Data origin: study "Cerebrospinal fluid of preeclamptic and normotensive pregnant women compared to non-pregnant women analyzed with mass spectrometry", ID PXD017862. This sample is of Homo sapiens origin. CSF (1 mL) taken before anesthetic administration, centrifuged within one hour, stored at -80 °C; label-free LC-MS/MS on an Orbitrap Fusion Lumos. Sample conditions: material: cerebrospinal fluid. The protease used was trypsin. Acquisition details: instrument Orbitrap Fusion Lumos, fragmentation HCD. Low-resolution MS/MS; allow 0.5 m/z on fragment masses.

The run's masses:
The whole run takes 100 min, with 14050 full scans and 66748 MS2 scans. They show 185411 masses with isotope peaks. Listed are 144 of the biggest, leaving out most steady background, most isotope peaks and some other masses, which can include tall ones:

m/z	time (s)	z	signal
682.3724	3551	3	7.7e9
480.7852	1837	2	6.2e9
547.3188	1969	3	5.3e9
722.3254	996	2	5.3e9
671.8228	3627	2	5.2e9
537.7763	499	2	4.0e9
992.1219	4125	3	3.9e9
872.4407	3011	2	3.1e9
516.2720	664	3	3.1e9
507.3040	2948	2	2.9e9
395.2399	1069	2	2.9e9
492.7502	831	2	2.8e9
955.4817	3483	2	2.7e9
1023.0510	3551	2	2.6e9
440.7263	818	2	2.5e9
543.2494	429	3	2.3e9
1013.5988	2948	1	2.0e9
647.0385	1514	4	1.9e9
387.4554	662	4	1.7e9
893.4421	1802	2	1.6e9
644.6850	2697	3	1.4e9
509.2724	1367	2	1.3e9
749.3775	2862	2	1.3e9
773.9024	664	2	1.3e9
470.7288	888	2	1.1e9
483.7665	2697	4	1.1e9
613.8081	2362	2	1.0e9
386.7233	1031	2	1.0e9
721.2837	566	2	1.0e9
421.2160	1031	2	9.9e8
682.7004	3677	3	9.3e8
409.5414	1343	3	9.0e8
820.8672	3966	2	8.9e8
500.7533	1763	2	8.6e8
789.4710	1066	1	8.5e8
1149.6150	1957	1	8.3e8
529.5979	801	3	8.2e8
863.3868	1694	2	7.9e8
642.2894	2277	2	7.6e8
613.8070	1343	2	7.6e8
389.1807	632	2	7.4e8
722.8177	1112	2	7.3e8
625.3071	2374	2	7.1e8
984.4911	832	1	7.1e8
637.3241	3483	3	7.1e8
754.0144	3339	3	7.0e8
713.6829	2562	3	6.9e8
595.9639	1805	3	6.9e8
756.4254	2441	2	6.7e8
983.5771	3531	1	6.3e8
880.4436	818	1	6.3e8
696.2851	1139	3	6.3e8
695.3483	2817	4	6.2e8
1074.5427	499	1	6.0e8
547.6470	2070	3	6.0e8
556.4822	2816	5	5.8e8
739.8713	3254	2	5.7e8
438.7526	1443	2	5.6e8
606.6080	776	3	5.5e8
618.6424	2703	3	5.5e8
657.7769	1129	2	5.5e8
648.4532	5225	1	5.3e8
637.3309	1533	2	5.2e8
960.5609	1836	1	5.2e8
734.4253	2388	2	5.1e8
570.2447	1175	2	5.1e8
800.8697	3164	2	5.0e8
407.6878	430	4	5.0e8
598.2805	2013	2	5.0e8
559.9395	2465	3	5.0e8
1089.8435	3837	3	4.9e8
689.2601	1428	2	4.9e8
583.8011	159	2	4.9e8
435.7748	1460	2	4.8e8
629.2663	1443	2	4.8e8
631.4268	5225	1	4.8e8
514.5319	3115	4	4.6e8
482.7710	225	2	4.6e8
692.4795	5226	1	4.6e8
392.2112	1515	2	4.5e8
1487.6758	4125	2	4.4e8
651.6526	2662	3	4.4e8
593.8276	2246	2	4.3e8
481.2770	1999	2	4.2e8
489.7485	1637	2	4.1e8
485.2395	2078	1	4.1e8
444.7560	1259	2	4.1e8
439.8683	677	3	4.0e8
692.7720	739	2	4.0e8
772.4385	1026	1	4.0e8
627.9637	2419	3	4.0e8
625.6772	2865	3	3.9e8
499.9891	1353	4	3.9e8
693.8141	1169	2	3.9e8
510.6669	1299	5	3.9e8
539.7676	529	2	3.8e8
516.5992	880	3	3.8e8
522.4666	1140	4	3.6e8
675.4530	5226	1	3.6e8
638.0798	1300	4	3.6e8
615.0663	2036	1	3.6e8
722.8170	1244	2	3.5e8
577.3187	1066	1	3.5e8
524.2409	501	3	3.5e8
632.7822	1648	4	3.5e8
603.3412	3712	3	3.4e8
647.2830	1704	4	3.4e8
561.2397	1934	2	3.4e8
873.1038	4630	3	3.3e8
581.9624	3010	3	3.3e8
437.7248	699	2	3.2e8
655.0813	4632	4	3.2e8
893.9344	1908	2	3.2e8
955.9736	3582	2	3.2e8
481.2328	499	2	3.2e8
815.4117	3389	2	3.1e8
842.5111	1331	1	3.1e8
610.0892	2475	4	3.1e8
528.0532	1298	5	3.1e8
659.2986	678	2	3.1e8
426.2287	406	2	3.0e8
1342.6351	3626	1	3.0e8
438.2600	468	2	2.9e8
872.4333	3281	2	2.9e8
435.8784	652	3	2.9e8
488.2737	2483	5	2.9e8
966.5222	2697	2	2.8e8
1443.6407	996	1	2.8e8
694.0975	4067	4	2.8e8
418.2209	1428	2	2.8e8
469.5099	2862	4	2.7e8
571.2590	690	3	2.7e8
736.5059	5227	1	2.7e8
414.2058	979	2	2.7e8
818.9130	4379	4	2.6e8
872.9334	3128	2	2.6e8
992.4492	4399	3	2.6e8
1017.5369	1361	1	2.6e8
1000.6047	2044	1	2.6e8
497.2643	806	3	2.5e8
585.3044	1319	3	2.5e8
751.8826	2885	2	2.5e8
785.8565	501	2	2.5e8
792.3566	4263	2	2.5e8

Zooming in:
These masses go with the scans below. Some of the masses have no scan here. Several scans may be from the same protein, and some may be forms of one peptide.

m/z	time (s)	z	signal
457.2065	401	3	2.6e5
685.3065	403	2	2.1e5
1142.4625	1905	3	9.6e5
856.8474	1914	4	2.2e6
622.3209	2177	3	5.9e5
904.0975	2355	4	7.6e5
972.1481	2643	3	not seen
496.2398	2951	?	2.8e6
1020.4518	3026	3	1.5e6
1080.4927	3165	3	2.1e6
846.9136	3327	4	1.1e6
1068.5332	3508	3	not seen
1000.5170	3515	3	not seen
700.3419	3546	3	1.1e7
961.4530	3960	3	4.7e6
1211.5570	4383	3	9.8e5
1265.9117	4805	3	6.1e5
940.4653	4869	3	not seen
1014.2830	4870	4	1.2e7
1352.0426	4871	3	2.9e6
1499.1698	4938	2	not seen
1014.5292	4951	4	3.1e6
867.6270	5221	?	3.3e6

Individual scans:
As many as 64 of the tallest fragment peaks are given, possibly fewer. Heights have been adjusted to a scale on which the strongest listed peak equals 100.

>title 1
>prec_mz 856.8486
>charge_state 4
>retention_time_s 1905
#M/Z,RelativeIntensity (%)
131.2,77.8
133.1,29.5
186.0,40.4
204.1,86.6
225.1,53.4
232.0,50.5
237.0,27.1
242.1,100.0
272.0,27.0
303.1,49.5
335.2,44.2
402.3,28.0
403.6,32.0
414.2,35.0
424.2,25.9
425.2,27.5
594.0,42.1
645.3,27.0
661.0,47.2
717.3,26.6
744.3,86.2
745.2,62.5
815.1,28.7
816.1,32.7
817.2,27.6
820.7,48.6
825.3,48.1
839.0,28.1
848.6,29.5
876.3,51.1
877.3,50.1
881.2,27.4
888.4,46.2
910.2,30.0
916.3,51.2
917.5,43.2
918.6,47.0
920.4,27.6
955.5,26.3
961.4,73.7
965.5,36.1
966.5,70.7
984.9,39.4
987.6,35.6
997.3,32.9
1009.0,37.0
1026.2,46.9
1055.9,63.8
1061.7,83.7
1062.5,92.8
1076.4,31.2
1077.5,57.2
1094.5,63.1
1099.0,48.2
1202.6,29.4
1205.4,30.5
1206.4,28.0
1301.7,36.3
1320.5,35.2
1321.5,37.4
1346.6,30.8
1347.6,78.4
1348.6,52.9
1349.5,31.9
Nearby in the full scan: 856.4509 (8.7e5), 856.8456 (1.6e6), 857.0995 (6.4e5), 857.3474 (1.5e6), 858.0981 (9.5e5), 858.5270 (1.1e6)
Peak assignments:
m/z 335.2: y2
m/z 744.3: y6
m/z 815.1: y7
m/z 916.3: y8
m/z 1076.4: y9
m/z 1205.4: y10
m/z 1320.5: y11
m/z 717.3: y12++
m/z 839.0: y14++
m/z 1026.2: y17++
m/z 1094.5: y18++
m/z 1202.6: y20++
m/z 961.4: y24+++
m/z 984.9: y25+++
m/z 242.1: b2
m/z 402.3: b3
m/z 910.2: y15-H2O++ or y15-NH3++
m/z 1206.4: y10 M+1
Matches:
  IQC[Carbamidomethyl]AAGYEQSEHN[Deamidated]VC[Carbamidomethyl]QDIDEC[Carbamidomethyl]TAGTHNC[Carbamidomethyl]R (confidence 0.80)
  IQC[Carbamidomethyl]AAGYEQSEHNVC[Carbamidomethyl]Q[Deamidated]DIDEC[Carbamidomethyl]TAGTHNC[Carbamidomethyl]R (confidence 0.05)
  IQC[Carbamidomethyl]AAGYEQ[Deamidated]SEHNVC[Carbamidomethyl]QDIDEC[Carbamidomethyl]TAGTHNC[Carbamidomethyl]R (confidence 0.05)
Source protein: EGF-containing fibulin-like extracellular matrix protein 1 (EFEMP1, Q12805)

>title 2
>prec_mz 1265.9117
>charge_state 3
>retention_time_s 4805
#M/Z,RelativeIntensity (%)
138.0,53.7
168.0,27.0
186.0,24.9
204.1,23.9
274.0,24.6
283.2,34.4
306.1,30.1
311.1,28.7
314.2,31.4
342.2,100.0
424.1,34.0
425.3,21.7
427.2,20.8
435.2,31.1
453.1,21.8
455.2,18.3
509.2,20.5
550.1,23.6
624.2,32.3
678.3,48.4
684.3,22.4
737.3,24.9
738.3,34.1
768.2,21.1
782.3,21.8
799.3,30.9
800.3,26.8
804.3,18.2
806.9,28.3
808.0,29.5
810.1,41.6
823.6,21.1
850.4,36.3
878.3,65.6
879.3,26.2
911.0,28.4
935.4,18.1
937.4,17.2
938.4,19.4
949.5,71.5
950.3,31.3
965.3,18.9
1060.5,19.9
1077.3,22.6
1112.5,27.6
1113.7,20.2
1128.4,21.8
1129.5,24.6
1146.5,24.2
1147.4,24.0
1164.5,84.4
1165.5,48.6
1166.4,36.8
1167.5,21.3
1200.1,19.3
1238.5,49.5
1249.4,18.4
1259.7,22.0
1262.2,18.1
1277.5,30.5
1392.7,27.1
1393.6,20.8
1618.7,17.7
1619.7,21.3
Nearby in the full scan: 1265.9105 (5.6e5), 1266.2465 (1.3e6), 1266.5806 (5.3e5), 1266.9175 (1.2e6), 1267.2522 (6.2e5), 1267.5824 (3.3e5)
Peak assignments:
m/z 306.1: y2
m/z 435.2: y3
m/z 550.1: y4
m/z 678.3: y5
m/z 878.3: y7
m/z 949.5: y8
m/z 1077.3: y9
m/z 1164.5: y10
m/z 1277.5: y11
m/z 1392.7: y12
m/z 1618.7: y14
m/z 810.1: y14++
m/z 311.1: b2
m/z 424.1: b3
m/z 624.2: b5
m/z 737.3: b6
m/z 850.4: b7
m/z 937.4: b8
m/z 1060.5: y9-NH3
m/z 1146.5: y10-H2O
m/z 283.2: a2
m/z 1129.5: b20-H2O++ or b20-NH3++
m/z 879.3: y7 M+1
m/z 950.3: y8 M+1
m/z 1165.5: y10 M+1
m/z 1393.6: y12 M+1
m/z 1619.7: y14 M+1
Matches:
  YFLAELLSEPNQTENDALEPEDLSQAAEQDEMR (confidence 0.99)
Source protein: Somatostatin (SST, P61278)

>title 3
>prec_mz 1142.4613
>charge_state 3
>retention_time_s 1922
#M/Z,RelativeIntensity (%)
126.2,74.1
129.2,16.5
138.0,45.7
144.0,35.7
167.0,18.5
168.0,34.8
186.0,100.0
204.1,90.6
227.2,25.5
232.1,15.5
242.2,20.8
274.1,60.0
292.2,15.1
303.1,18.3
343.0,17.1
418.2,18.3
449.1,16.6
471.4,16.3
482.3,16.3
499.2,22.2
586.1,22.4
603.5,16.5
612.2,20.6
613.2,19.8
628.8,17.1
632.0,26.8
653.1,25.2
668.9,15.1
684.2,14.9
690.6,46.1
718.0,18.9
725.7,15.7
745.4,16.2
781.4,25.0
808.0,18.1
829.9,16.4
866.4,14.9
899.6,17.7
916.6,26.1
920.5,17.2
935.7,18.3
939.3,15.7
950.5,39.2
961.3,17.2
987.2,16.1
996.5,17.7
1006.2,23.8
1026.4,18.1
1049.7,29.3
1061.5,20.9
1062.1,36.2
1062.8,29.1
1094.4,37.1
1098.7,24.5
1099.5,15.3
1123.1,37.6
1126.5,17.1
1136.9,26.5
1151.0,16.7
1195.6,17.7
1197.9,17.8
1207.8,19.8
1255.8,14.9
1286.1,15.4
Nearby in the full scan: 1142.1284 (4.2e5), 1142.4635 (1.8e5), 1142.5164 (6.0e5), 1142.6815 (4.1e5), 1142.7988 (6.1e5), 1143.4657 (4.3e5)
Peak assignments: no ion series assigned
Matches: no peptide assigned

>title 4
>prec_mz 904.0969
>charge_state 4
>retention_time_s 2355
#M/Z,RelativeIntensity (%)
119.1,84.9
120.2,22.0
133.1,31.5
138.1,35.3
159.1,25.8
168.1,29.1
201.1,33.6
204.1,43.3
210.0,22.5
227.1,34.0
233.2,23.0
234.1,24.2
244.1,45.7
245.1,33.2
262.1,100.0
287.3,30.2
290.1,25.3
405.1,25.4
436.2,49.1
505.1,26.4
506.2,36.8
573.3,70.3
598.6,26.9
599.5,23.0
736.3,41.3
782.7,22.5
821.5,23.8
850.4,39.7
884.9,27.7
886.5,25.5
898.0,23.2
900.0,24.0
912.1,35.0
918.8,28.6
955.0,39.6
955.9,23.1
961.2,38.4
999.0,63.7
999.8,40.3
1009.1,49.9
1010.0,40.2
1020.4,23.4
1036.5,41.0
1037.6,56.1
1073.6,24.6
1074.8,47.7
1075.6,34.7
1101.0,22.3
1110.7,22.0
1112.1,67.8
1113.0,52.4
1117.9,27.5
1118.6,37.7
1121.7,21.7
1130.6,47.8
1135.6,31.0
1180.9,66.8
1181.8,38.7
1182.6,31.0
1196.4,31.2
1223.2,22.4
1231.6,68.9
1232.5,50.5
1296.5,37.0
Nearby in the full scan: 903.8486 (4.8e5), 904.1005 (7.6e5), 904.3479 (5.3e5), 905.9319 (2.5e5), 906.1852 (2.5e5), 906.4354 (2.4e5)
Peak assignments:
m/z 436.2: y4
m/z 573.3: y5
m/z 287.3: y5++
m/z 736.3: y6
m/z 850.4: y7
m/z 1036.5: y8
m/z 1196.4: y9
m/z 1009.1: y15++
m/z 1073.6: y16++
m/z 1130.6: y17++
m/z 1180.9: y18++
m/z 1231.6: y19++
m/z 821.5: y19+++
m/z 1296.5: y20++
m/z 999.0: y23+++
m/z 1117.9: y26+++
m/z 262.1: b2
m/z 505.1: b4
m/z 1121.7: y17-H2O++
m/z 244.1: b2-H2O
m/z 234.1: a2
m/z 159.1: Imm-W
Matches:
  TC[Carbamidomethyl]QDIN[Deamidated]EC[Carbamidomethyl]ETTNEC[Carbamidomethyl]REDEMC[Carbamidomethyl]WNYHGGFR picked at isotope +1 (confidence 0.70)
  TC[Carbamidomethyl]Q[Deamidated]DINEC[Carbamidomethyl]ETTNEC[Carbamidomethyl]REDEMC[Carbamidomethyl]WNYHGGFR picked at isotope +1 (confidence 0.20)
Source protein: EGF-containing fibulin-like extracellular matrix protein 1 (EFEMP1, Q12805)

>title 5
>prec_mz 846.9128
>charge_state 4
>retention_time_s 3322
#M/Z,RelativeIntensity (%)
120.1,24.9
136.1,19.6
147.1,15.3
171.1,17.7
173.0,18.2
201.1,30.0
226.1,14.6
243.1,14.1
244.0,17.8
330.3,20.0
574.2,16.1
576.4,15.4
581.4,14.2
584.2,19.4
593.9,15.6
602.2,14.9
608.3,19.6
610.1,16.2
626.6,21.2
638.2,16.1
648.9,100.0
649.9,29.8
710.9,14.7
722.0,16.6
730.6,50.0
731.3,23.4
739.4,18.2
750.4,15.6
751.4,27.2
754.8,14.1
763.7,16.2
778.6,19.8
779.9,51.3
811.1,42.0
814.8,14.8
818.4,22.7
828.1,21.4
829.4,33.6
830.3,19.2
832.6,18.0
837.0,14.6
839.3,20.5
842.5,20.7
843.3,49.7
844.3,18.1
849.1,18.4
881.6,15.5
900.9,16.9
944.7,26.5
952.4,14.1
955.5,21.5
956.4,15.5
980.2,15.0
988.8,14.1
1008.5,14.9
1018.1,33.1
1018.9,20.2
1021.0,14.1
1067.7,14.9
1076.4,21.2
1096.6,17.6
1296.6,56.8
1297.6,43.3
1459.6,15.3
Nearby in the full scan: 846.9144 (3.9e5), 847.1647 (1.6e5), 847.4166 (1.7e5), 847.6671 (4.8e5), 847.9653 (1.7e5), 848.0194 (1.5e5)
Peak assignments:
m/z 602.2: y5
m/z 731.3: y6
m/z 818.4: y7
m/z 955.5: y8
m/z 1296.6: y11
m/z 648.9: y11++
m/z 1459.6: y12
m/z 730.6: y12++
m/z 779.9: y13++
m/z 900.9: y15++
m/z 944.7: y16++
m/z 1018.1: y17++
m/z 1067.7: y18++
m/z 171.1: b2
m/z 638.2: b7
m/z 751.4: b8
m/z 626.6: b13++
m/z 842.5: parent-H2O++++
m/z 120.1: Imm-F
m/z 136.1: Imm-Y
m/z 956.4: y8 M+1
m/z 1297.6: y11 M+1
Matches:
  LGAN[Deamidated]GSHIPQTSSVFSIEVYPEDHSELQSVR (confidence 0.85)
  another sequence or form (confidence 0.15)
Source protein: Dystroglycan 1 (DAG1, Q14118)

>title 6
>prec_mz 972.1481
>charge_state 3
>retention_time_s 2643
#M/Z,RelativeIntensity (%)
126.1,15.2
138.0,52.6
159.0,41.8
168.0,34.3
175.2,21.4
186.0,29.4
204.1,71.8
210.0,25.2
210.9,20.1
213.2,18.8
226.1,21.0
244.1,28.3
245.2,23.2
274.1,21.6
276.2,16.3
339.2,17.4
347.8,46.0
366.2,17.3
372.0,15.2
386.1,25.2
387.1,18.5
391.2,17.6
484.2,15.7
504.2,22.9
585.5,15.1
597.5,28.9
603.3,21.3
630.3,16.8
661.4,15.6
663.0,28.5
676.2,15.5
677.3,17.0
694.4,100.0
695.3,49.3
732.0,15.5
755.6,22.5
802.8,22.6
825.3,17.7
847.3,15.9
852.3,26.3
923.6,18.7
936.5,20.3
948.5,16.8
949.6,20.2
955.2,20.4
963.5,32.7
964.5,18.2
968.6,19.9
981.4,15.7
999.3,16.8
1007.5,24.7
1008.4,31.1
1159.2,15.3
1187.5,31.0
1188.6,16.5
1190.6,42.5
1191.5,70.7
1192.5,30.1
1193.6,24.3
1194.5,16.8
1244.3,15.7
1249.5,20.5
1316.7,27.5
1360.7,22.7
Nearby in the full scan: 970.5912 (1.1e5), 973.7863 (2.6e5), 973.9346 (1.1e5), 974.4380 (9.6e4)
Peak assignments:
m/z 175.2: y1
m/z 386.1: y3
m/z 694.4: y6
m/z 347.8: y6++
m/z 852.3: y8
m/z 981.4: y9
m/z 1191.5: y11
m/z 948.5: y26+++
m/z 186.0: b2
m/z 1007.5: b10
m/z 504.2: b10++
m/z 597.5: b11++
m/z 663.0: b12++
m/z 677.3: y6-NH3
m/z 168.0: b2-H2O
m/z 159.0: Imm-W
m/z 695.3: y6 M+1
m/z 1192.5: y11 M+1
Matches:
  ANGNPKPTVQWMVNGEPLQ[Deamidated]SAPPNPNR (confidence 0.65)
  ANGNPKPTVQWMVN[Deamidated]GEPLQSAPPNPNR (confidence 0.20)
  another sequence or form (confidence 0.15)
Source protein: Neurofascin (NFASC, O94856)

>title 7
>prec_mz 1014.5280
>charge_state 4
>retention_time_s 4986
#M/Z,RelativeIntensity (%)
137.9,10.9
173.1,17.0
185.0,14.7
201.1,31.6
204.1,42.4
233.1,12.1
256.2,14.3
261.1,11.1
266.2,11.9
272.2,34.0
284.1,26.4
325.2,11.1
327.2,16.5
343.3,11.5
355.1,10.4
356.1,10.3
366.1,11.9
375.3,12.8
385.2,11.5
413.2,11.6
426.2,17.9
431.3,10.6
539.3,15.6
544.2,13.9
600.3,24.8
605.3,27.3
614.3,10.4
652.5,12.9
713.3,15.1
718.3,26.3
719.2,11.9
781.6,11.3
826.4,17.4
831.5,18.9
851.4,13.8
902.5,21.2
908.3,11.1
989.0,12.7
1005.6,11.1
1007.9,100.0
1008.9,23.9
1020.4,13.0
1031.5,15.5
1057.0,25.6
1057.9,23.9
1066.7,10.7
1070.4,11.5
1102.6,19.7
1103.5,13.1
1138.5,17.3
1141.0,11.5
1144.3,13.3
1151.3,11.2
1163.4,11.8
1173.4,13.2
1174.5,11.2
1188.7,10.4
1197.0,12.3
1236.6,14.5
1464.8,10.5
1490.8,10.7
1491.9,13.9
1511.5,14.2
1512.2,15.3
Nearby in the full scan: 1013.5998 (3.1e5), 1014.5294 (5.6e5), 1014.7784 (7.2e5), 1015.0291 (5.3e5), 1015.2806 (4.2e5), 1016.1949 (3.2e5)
Peak assignments: no ion series assigned
Matches: none found

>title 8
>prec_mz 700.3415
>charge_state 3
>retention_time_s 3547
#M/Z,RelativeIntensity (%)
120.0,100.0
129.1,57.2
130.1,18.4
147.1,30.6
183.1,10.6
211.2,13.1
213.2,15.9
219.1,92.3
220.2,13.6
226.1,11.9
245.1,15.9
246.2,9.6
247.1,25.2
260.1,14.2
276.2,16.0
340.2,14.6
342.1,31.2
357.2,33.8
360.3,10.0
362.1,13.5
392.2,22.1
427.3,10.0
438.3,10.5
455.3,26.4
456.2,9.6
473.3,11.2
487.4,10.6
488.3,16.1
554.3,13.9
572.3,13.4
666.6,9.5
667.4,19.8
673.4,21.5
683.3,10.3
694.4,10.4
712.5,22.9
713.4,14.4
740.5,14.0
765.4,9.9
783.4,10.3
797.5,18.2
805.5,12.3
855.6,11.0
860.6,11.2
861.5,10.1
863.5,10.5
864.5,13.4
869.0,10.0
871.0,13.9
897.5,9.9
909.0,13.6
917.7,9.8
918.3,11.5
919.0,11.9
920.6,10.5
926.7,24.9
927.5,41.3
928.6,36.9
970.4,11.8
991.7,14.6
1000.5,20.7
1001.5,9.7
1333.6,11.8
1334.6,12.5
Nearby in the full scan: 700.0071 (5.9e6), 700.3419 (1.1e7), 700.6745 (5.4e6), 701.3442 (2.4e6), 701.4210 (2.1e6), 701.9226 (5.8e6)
Peak assignments:
m/z 245.1: y4++
m/z 740.5: y12++
m/z 855.6: y14++
m/z 260.1: b2
m/z 488.3: b8++
m/z 860.6: b14-H2O++
Matches:
  QMETEEARLRHEVQDAR picked at isotope +1 (confidence 0.40)
  LEDDFDEYIMVIENIIK (confidence 0.30)
  another sequence or form (confidence 0.30)
Source protein: Janus kinase and microtubule-interacting protein 3 (JAKMIP3, Q5VZ66), if the peptide is right

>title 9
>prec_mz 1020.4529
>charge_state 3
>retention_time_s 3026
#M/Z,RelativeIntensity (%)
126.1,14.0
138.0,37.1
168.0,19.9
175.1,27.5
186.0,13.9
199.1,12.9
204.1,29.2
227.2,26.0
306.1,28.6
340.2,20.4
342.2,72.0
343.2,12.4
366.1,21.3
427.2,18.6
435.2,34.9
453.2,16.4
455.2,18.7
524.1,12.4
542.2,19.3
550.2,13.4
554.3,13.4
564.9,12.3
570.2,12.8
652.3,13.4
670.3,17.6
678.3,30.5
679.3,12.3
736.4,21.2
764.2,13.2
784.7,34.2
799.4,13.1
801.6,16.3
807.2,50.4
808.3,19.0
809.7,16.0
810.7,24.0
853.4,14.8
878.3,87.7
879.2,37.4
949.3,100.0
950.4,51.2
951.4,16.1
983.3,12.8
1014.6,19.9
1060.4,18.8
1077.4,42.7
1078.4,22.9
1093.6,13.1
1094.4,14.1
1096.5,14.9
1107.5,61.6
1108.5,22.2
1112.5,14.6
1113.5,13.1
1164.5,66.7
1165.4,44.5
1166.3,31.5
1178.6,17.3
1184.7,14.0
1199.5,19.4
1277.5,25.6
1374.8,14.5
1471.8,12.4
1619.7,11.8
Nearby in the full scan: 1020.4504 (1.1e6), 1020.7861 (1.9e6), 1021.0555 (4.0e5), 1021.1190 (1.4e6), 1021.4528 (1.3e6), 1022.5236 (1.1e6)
Against scan 2, this peptide measures about 736.38 Da lighter. The peaks in common include that scan's y4, y5, y7, y8, y9, y10, y11 and y14++.
Peak assignments:
m/z 175.1: y1
m/z 306.1: y2
m/z 435.2: y3
m/z 550.2: y4
m/z 678.3: y5
m/z 807.2: y6
m/z 878.3: y7
m/z 949.3: y8
m/z 1077.4: y9
m/z 1164.5: y10
m/z 1277.5: y11
m/z 809.7: y14++
m/z 427.2: b4
m/z 564.9: b10++
m/z 1199.5: b11
m/z 1060.4: y9-NH3
m/z 524.1: b5-NH3
m/z 652.3: b6-NH3
m/z 1014.6: parent-H2O+++
m/z 679.3: y5 M+1
m/z 808.3: y6 M+1
m/z 879.2: y7 M+1
m/z 950.4: y8 M+1
m/z 1078.4: y9 M+1
m/z 1165.4: y10 M+1
Matches:
  LSEPNQTENDALEPEDLSQAAEQDEMR (confidence 0.99)
Source protein: Somatostatin (SST, P61278)

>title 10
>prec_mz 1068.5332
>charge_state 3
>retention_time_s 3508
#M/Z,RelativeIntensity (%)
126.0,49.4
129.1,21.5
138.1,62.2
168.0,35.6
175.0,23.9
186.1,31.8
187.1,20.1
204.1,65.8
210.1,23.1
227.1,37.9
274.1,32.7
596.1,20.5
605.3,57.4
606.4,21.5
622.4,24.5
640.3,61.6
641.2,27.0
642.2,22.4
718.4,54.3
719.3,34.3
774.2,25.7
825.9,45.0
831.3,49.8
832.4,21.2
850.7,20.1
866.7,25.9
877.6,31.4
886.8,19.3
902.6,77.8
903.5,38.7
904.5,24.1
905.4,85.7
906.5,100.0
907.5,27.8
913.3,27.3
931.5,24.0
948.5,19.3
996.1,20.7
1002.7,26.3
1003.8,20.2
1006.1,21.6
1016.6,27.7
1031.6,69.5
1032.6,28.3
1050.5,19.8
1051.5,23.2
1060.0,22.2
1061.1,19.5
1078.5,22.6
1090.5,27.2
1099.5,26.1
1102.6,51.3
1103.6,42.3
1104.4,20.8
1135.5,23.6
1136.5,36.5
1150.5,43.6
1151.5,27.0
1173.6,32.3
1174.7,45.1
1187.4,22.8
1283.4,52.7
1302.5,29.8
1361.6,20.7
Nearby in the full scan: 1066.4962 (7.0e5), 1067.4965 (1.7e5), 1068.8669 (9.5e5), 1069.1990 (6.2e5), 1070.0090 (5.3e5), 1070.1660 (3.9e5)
Peak assignments:
m/z 175.0: y1
m/z 274.1: y2
m/z 605.3: y5
m/z 718.4: y6
m/z 831.3: y7
m/z 902.6: y8
m/z 1031.6: y9
m/z 1102.6: y10
m/z 1173.6: y11
m/z 1302.5: y12
m/z 1150.5: y22++
m/z 640.3: b6
m/z 905.4: b9
m/z 774.2: b16++
m/z 886.8: b18++
m/z 1051.5: b21++
m/z 1187.4: b24++
m/z 622.4: b6-H2O
m/z 1078.5: b22-NH3++ or b22-H2O++
m/z 1361.6: b14 or y27++
m/z 606.4: y5 M+1
m/z 641.2: b6 M+1
m/z 832.4: y7 M+1
m/z 903.5: y8 M+1
m/z 1032.6: y9 M+1
m/z 1103.6: y10 M+1
Matches:
  LDRPASPPAPSGSQQGPEEEAAEALLTETVR (confidence 0.99)
Source protein: Neurosecretory protein VGF (VGF, O15240)

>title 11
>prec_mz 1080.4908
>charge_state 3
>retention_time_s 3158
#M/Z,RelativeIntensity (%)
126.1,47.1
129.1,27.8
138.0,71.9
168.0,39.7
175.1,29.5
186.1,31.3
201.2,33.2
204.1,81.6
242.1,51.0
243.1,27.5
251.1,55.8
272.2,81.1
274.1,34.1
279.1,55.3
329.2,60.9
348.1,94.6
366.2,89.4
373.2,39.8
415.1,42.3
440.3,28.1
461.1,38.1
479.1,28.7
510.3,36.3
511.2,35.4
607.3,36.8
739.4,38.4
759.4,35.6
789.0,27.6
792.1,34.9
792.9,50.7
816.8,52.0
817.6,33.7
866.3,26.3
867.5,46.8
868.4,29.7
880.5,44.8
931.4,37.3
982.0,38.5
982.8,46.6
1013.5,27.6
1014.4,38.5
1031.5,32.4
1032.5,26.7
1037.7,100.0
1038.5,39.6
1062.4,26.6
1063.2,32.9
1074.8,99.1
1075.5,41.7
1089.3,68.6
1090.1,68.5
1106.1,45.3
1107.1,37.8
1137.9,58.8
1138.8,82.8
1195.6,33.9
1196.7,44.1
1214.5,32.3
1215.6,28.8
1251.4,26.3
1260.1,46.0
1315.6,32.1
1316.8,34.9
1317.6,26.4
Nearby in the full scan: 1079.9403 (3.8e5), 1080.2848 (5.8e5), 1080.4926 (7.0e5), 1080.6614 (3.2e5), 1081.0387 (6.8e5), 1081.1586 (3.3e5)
Peak assignments:
m/z 175.1: y1
m/z 272.2: y2
m/z 373.2: y3
m/z 510.3: y4
m/z 739.4: y6
m/z 1214.5: y10
m/z 1315.6: y11
m/z 816.8: y14++
m/z 982.8: y17++
m/z 1260.1: y22++
m/z 1316.8: y23++
m/z 279.1: b2
m/z 366.2: b3
m/z 479.1: b4
m/z 607.3: b5
m/z 251.1: a2
m/z 1251.4: y22-H2O++ or y22-NH3++
m/z 1215.6: y10 M+1
Matches:
  DYSLQIQNVDVTDDGPYTC[Carbamidomethyl]SVQ[Deamidated]TQHTPR picked at isotope +1 (confidence 0.45)
  DYSLQIQN[Deamidated]VDVTDDGPYTC[Carbamidomethyl]SVQTQHTPR picked at isotope +1 (confidence 0.40)
  another sequence or form (confidence 0.15)
Source protein: Neuronal growth regulator 1 (NEGR1, Q7Z3B1), if the peptide is right

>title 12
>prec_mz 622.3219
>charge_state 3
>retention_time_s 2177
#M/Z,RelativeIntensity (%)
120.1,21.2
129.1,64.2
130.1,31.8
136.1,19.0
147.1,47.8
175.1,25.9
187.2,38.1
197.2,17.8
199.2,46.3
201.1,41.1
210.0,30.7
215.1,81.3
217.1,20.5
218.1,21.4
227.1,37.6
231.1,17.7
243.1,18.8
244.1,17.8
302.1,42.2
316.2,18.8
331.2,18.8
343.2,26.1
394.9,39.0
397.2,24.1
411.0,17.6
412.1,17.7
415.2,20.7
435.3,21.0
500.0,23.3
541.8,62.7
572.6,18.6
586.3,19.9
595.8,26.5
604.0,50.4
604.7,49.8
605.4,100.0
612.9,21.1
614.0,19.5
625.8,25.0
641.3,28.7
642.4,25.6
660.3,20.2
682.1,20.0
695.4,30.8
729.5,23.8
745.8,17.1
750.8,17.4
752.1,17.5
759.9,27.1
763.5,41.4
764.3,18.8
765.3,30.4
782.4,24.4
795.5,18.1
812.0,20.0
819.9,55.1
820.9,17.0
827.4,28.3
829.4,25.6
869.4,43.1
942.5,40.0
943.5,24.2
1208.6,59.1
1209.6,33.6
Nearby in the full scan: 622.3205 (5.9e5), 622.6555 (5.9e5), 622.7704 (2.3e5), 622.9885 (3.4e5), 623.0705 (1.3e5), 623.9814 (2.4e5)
Peak assignments:
m/z 147.1: y1
m/z 343.2: y3
m/z 695.4: y6
m/z 782.4: y7
m/z 869.4: y8
m/z 435.3: y8++
m/z 1208.6: y11
m/z 604.7: y11++
m/z 763.5: y14++
m/z 812.0: y15++
m/z 541.8: y15+++
m/z 243.1: b2
m/z 586.3: b11++
m/z 129.1: y1-H2O
m/z 215.1: a2
m/z 1209.6: y11 M+1
Matches:
  EIPMSVPEISSSQHPVK (confidence 0.99)
Source protein: Plexin domain-containing protein 1 (PLXDC1, Q8IUK5)

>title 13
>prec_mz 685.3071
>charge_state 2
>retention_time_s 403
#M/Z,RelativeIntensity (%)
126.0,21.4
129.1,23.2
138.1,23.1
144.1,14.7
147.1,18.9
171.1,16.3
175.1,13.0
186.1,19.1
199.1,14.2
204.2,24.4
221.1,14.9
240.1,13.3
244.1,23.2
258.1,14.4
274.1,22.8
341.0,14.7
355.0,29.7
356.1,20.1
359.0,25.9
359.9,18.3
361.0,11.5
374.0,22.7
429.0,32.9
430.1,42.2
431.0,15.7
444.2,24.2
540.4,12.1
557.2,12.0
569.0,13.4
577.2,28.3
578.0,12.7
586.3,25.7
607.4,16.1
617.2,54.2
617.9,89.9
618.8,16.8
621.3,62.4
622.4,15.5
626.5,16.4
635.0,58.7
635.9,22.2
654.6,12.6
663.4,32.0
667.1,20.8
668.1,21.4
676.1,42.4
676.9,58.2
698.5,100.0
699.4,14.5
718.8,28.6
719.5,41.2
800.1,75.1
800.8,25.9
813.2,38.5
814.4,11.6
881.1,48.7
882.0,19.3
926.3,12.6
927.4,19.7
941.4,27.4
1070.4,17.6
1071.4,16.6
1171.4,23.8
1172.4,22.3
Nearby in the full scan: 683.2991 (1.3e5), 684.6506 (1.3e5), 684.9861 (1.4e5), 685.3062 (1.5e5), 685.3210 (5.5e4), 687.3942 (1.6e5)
Peak assignments:
m/z 175.1: y1
m/z 569.0: y4
m/z 698.5: y5
m/z 813.2: y6
m/z 941.4: y7
m/z 1070.4: y8
m/z 1171.4: y9
m/z 586.3: y9++
m/z 635.0: y10++
m/z 199.1: b2
m/z 429.0: b4
m/z 557.2: b5
m/z 171.1: a2
m/z 676.1: parent-H2O++
m/z 699.4: y5 M+1
m/z 814.4: y6 M+1
m/z 1172.4: y9 M+1
Matches:
  TPTEKDEYAC[Carbamidomethyl]R (confidence 0.99)
Source protein: Beta-2-microglobulin (B2M, P61769)

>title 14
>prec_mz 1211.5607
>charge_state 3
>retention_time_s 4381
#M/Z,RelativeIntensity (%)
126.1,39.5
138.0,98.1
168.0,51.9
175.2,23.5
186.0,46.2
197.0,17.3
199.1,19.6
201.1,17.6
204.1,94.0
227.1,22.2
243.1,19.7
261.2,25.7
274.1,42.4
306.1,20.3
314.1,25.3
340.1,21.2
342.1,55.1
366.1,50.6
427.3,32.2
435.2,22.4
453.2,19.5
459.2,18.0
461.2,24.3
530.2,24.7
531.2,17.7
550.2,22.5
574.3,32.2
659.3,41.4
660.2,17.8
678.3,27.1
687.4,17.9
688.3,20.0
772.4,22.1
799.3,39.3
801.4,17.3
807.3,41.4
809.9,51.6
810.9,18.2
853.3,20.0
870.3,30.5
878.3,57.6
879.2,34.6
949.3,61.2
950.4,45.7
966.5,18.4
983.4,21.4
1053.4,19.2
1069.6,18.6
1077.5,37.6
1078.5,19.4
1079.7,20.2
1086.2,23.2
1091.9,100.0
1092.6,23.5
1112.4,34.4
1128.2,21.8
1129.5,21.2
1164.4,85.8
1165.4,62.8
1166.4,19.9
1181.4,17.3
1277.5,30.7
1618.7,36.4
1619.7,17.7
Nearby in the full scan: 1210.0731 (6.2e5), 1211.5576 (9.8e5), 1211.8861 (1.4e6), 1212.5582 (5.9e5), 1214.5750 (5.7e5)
Compared with scan 2, this peptide measures about 163.05 Da lighter. The peaks in common include that scan's y5, y7, y8, y9, y10, y11, y14 and y14++. Shifted by that mass: scan 2's b3 to 261.2 (b2 here), b5 to 461.2 (b4 here), b6 to 574.3 (b5 here), b7 to 687.4 (b6 here).
Peak assignments:
m/z 175.2: y1
m/z 306.1: y2
m/z 435.2: y3
m/z 550.2: y4
m/z 678.3: y5
m/z 340.1: y5++
m/z 807.3: y6
m/z 878.3: y7
m/z 949.3: y8
m/z 1077.5: y9
m/z 1164.4: y10
m/z 1277.5: y11
m/z 1618.7: y14
m/z 809.9: y14++
m/z 966.5: y17++
m/z 261.2: b2
m/z 461.2: b4
m/z 574.3: b5
m/z 687.4: b6
m/z 243.1: b2-H2O
m/z 314.1: b3-H2O
m/z 879.2: y7 M+1
m/z 950.4: y8 M+1
m/z 1078.5: y9 M+1
m/z 1165.4: y10 M+1
m/z 1619.7: y14 M+1
Matches:
  FLAELLSEPNQTENDALEPEDLSQAAEQDEMR (confidence 0.99)
Source protein: Somatostatin (SST, P61278)

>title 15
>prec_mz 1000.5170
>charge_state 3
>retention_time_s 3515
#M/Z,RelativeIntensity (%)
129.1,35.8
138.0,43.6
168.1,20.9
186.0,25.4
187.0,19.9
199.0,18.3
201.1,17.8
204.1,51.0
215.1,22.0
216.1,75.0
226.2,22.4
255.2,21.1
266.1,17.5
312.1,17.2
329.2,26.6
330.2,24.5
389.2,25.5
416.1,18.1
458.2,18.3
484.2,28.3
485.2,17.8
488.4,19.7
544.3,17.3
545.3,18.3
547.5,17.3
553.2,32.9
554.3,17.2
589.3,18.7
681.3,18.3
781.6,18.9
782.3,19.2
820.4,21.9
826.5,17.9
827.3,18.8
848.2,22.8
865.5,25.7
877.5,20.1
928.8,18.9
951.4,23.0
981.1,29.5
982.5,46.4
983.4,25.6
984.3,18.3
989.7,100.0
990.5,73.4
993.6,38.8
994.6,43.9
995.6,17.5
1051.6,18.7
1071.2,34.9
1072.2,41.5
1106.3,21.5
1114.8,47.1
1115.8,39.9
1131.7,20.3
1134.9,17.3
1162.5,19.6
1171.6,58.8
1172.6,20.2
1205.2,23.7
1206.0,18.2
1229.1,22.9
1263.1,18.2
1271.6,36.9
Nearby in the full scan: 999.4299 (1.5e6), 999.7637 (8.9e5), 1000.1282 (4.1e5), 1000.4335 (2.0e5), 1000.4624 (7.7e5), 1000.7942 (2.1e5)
Peak assignments:
m/z 553.2: y5
m/z 865.5: y8
m/z 994.6: y9
m/z 1131.7: y10
m/z 820.4: y14++
m/z 877.5: y15++
m/z 1114.8: y19++
m/z 1171.6: y20++
m/z 781.6: y20+++
m/z 1271.6: y22++
m/z 848.2: y22+++
m/z 216.1: b2
m/z 329.2: b3
m/z 458.2: b4
m/z 545.3: b5
m/z 129.1: y1-H2O
m/z 981.1: y17-H2O++
m/z 312.1: b3-NH3
m/z 993.6: a9
m/z 681.3: y6 or b12++
m/z 995.6: y9 M+1
Matches:
  TNLESILSYPKDFTC[Carbamidomethyl]VHQ[Deamidated]ALKGFTTK (confidence 0.55)
  TNLESILSYPKDFTC[Carbamidomethyl]VHQALKGFTTK picked at isotope +1 (confidence 0.30)
  another sequence or form (confidence 0.15)
Source protein: Plasma protease C1 inhibitor (SERPING1, P05155)

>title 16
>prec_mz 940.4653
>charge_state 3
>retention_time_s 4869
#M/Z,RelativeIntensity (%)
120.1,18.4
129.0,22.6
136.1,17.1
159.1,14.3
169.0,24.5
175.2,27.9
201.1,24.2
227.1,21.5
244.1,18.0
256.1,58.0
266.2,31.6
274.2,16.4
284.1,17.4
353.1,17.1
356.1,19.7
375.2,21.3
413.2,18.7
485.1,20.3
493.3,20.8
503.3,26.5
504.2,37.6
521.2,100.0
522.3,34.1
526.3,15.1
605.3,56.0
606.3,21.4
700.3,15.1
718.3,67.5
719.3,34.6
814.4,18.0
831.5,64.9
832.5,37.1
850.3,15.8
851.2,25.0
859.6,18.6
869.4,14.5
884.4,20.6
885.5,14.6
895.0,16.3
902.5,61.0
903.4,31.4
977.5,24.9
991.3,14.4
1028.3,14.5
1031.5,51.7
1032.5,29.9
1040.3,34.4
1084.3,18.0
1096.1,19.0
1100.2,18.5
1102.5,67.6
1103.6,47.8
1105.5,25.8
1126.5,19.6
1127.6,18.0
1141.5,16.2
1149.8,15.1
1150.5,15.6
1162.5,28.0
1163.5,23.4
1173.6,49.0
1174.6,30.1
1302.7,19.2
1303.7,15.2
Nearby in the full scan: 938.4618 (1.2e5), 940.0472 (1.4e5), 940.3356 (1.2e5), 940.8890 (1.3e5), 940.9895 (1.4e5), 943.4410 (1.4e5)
Relative to scan 10, this peptide measures about 384.20 Da lighter. Shared peaks include that scan's y6, y7, y8, y9, y10, y11, y12 and y22++. Shifted by that mass, divided by the ion's charge: scan 10's b6 to 256.1 (b3 here), b9 to 521.2 (b6 here), b21++ to 859.6 (b18++ here).
Peak assignments:
m/z 175.2: y1
m/z 274.2: y2
m/z 375.2: y3
m/z 504.2: y4
m/z 605.3: y5
m/z 718.3: y6
m/z 831.5: y7
m/z 902.5: y8
m/z 1031.5: y9
m/z 1102.5: y10
m/z 1173.6: y11
m/z 1302.7: y12
m/z 1150.5: y22++
m/z 169.0: b2
m/z 256.1: b3
m/z 353.1: b4
m/z 521.2: b6
m/z 1105.5: b12
m/z 1162.5: b13
m/z 859.6: b18++
m/z 895.0: b19++
m/z 700.3: y6-H2O
m/z 814.4: y7-NH3
m/z 503.3: b6-H2O
m/z 850.3: b18-H2O++
m/z 493.3: a6
m/z 522.3: b6 M+1
m/z 606.3: y5 M+1
m/z 719.3: y6 M+1
m/z 832.5: y7 M+1
m/z 903.4: y8 M+1
m/z 1032.5: y9 M+1
m/z 1103.6: y10 M+1
m/z 1163.5: b13 M+1
m/z 1174.6: y11 M+1
m/z 1303.7: y12 M+1
Matches:
  PASPPAPSGSQQGPEEEAAEALLTETVR (confidence 0.99)
Source protein: Neurosecretory protein VGF (VGF, O15240)

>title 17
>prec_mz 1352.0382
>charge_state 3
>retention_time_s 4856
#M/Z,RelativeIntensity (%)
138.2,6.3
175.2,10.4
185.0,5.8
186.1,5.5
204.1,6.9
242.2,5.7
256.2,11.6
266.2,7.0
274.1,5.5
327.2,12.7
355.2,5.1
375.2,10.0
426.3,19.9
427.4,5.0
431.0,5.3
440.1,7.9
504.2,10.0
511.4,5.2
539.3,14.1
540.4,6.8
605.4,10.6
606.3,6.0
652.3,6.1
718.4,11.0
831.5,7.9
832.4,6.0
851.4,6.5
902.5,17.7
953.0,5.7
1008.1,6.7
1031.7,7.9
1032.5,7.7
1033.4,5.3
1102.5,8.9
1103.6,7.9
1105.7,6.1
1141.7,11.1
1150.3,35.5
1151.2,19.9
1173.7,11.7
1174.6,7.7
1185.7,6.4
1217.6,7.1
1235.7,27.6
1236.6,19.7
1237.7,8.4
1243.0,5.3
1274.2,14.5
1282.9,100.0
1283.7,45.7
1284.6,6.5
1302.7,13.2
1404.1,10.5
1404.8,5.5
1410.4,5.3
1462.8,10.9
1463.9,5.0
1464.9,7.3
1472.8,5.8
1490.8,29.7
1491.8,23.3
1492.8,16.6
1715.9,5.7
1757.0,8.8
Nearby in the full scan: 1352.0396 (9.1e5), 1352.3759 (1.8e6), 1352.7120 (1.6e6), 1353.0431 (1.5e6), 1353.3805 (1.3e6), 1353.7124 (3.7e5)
Compared with scan 10, the neutral mass is about 850.51 Da heavier. Recurring here: that scan's y6, y7, y8, y9, y10, y11, y12 and y22++. Moved by the same mass: scan 10's b6 to 1490.8 (b15 here).
Peak assignments:
m/z 175.2: y1
m/z 274.1: y2
m/z 375.2: y3
m/z 504.2: y4
m/z 605.4: y5
m/z 718.4: y6
m/z 831.5: y7
m/z 902.5: y8
m/z 1031.7: y9
m/z 1102.5: y10
m/z 1173.7: y11
m/z 1302.7: y12
m/z 1150.3: y22++
m/z 1185.7: y23++
m/z 1282.9: y25++
m/z 1410.4: y28++
m/z 185.0: b2
m/z 256.2: b3
m/z 327.2: b4
m/z 426.3: b5
m/z 539.3: b6
m/z 1235.7: b12
m/z 1490.8: b15
m/z 1217.6: b12-H2O
m/z 1472.8: b15-H2O
m/z 511.4: a6
m/z 1462.8: a15
m/z 427.4: b5 M+1
m/z 540.4: b6 M+1
m/z 1174.6: y11 M+1
m/z 1236.6: b12 M+1
m/z 1491.8: b15 M+1
Matches:
  ALAAVLLQALDRPASPPAPSGSQQGPEEEAAEALLTETVR (confidence 0.99)
Source protein: Neurosecretory protein VGF (VGF, O15240)

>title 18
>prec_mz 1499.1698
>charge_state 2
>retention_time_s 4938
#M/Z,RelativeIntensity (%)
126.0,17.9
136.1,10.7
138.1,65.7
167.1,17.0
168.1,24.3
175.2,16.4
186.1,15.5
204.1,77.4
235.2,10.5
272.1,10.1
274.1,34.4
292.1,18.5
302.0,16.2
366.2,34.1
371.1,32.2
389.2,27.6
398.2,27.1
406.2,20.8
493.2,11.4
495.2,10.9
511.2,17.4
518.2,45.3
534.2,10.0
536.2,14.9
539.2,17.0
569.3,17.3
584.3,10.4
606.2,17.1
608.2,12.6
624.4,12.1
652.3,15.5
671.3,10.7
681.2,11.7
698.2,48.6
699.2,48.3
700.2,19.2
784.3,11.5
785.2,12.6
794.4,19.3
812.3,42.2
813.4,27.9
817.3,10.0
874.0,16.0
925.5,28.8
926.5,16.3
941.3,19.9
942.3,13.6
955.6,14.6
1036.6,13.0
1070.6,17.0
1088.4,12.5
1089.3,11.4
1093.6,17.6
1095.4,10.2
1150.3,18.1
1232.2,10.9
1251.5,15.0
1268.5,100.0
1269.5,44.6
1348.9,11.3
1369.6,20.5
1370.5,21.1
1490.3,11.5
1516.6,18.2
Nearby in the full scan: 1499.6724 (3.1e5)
Relative to scan 13, the neutral mass is about 1627.73 Da heavier. The peaks in common include scan 13's y1, y4, y5 and y7.
Peak assignments:
m/z 175.2: y1
m/z 406.2: y3
m/z 569.3: y4
m/z 698.2: y5
m/z 941.3: y7
m/z 1268.5: y10
m/z 1369.6: y11
m/z 1516.6: y12
m/z 874.0: y14++
m/z 955.6: y15++
m/z 1093.6: y17++
m/z 1348.9: y21++
m/z 302.0: b2
m/z 389.2: b3
m/z 536.2: b4
m/z 812.3: b6
m/z 925.5: b7
m/z 1088.4: b8
m/z 1251.5: b9
m/z 371.1: b3-H2O
m/z 518.2: b4-H2O
m/z 794.4: b6-H2O
m/z 274.1: a2
m/z 671.3: a5
m/z 784.3: a6
m/z 681.2: b5-H2O or y5-NH3
m/z 1070.6: y8 or b8-H2O
m/z 1490.3: parent-H2O++
m/z 136.1: Imm-Y
m/z 926.5: b7 M+1
m/z 942.3: y7 M+1
m/z 1269.5: y10 M+1
m/z 1370.5: y11 M+1
Matches:
  DWSFYLLYYTEFTPTEKDEYAC[Carbamidomethyl]R (confidence 0.99)
Source protein: Beta-2-microglobulin (B2M, P61769)

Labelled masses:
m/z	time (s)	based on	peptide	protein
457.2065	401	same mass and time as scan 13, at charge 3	TPTEKDEYAC[Carbamidomethyl]R	B2M
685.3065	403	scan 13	TPTEKDEYAC[Carbamidomethyl]R	B2M
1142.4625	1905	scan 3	not assigned	-
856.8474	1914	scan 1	IQC[Carbamidomethyl]AAGYEQSEHN[Deamidated]VC[Carbamidomethyl]QDIDEC[Carbamidomethyl]TAGTHNC[Carbamidomethyl]R (site uncertain)	EFEMP1
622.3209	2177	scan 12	EIPMSVPEISSSQHPVK	PLXDC1
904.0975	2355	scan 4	TC[Carbamidomethyl]QDIN[Deamidated]EC[Carbamidomethyl]ETTNEC[Carbamidomethyl]REDEMC[Carbamidomethyl]WNYHGGFR picked at isotope +1 (uncertain)	EFEMP1
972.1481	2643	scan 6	ANGNPKPTVQWMVNGEPLQ[Deamidated]SAPPNPNR (site uncertain)	NFASC
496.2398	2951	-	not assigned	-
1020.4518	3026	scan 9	LSEPNQTENDALEPEDLSQAAEQDEMR	SST
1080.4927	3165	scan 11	DYSLQIQNVDVTDDGPYTC[Carbamidomethyl]SVQ[Deamidated]TQHTPR picked at isotope +1 (only a guess)	NEGR1, if the peptide is right
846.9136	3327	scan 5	LGAN[Deamidated]GSHIPQTSSVFSIEVYPEDHSELQSVR	DAG1
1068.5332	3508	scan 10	LDRPASPPAPSGSQQGPEEEAAEALLTETVR	VGF
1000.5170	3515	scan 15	TNLESILSYPKDFTC[Carbamidomethyl]VHQ[Deamidated]ALKGFTTK (uncertain)	SERPING1
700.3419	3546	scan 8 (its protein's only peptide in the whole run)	QMETEEARLRHEVQDAR picked at isotope +1 (only a guess)	JAKMIP3, if the peptide is right (rests on one peptide)
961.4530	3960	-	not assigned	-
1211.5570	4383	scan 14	FLAELLSEPNQTENDALEPEDLSQAAEQDEMR	SST
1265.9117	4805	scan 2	YFLAELLSEPNQTENDALEPEDLSQAAEQDEMR	SST
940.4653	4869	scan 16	PASPPAPSGSQQGPEEEAAEALLTETVR	VGF
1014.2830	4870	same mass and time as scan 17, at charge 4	ALAAVLLQALDRPASPPAPSGSQQGPEEEAAEALLTETVR	VGF
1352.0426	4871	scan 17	ALAAVLLQALDRPASPPAPSGSQQGPEEEAAEALLTETVR	VGF
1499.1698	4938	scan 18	DWSFYLLYYTEFTPTEKDEYAC[Carbamidomethyl]R	B2M
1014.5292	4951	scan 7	not assigned	-
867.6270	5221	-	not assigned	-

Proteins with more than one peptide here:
- Scans 1 and 4: 2 peptides of EGF-containing fibulin-like extracellular matrix protein 1 (EFEMP1, Q12805). These scans cover residues 157-185 and 331-358 of its 493 residues.
- Scans 2, 9 and 14: 3 peptides of Somatostatin (SST, P61278). These scans cover residues 51-83 of its 116 residues.
- Scans 10, 16 and 17: 3 peptides of Neurosecretory protein VGF (VGF, O15240). These scans cover residues 81-120 of its 615 residues.
- Scans 13 and 18: 2 peptides of Beta-2-microglobulin (B2M, P61769). These scans cover residues 79-101 of its 119 residues.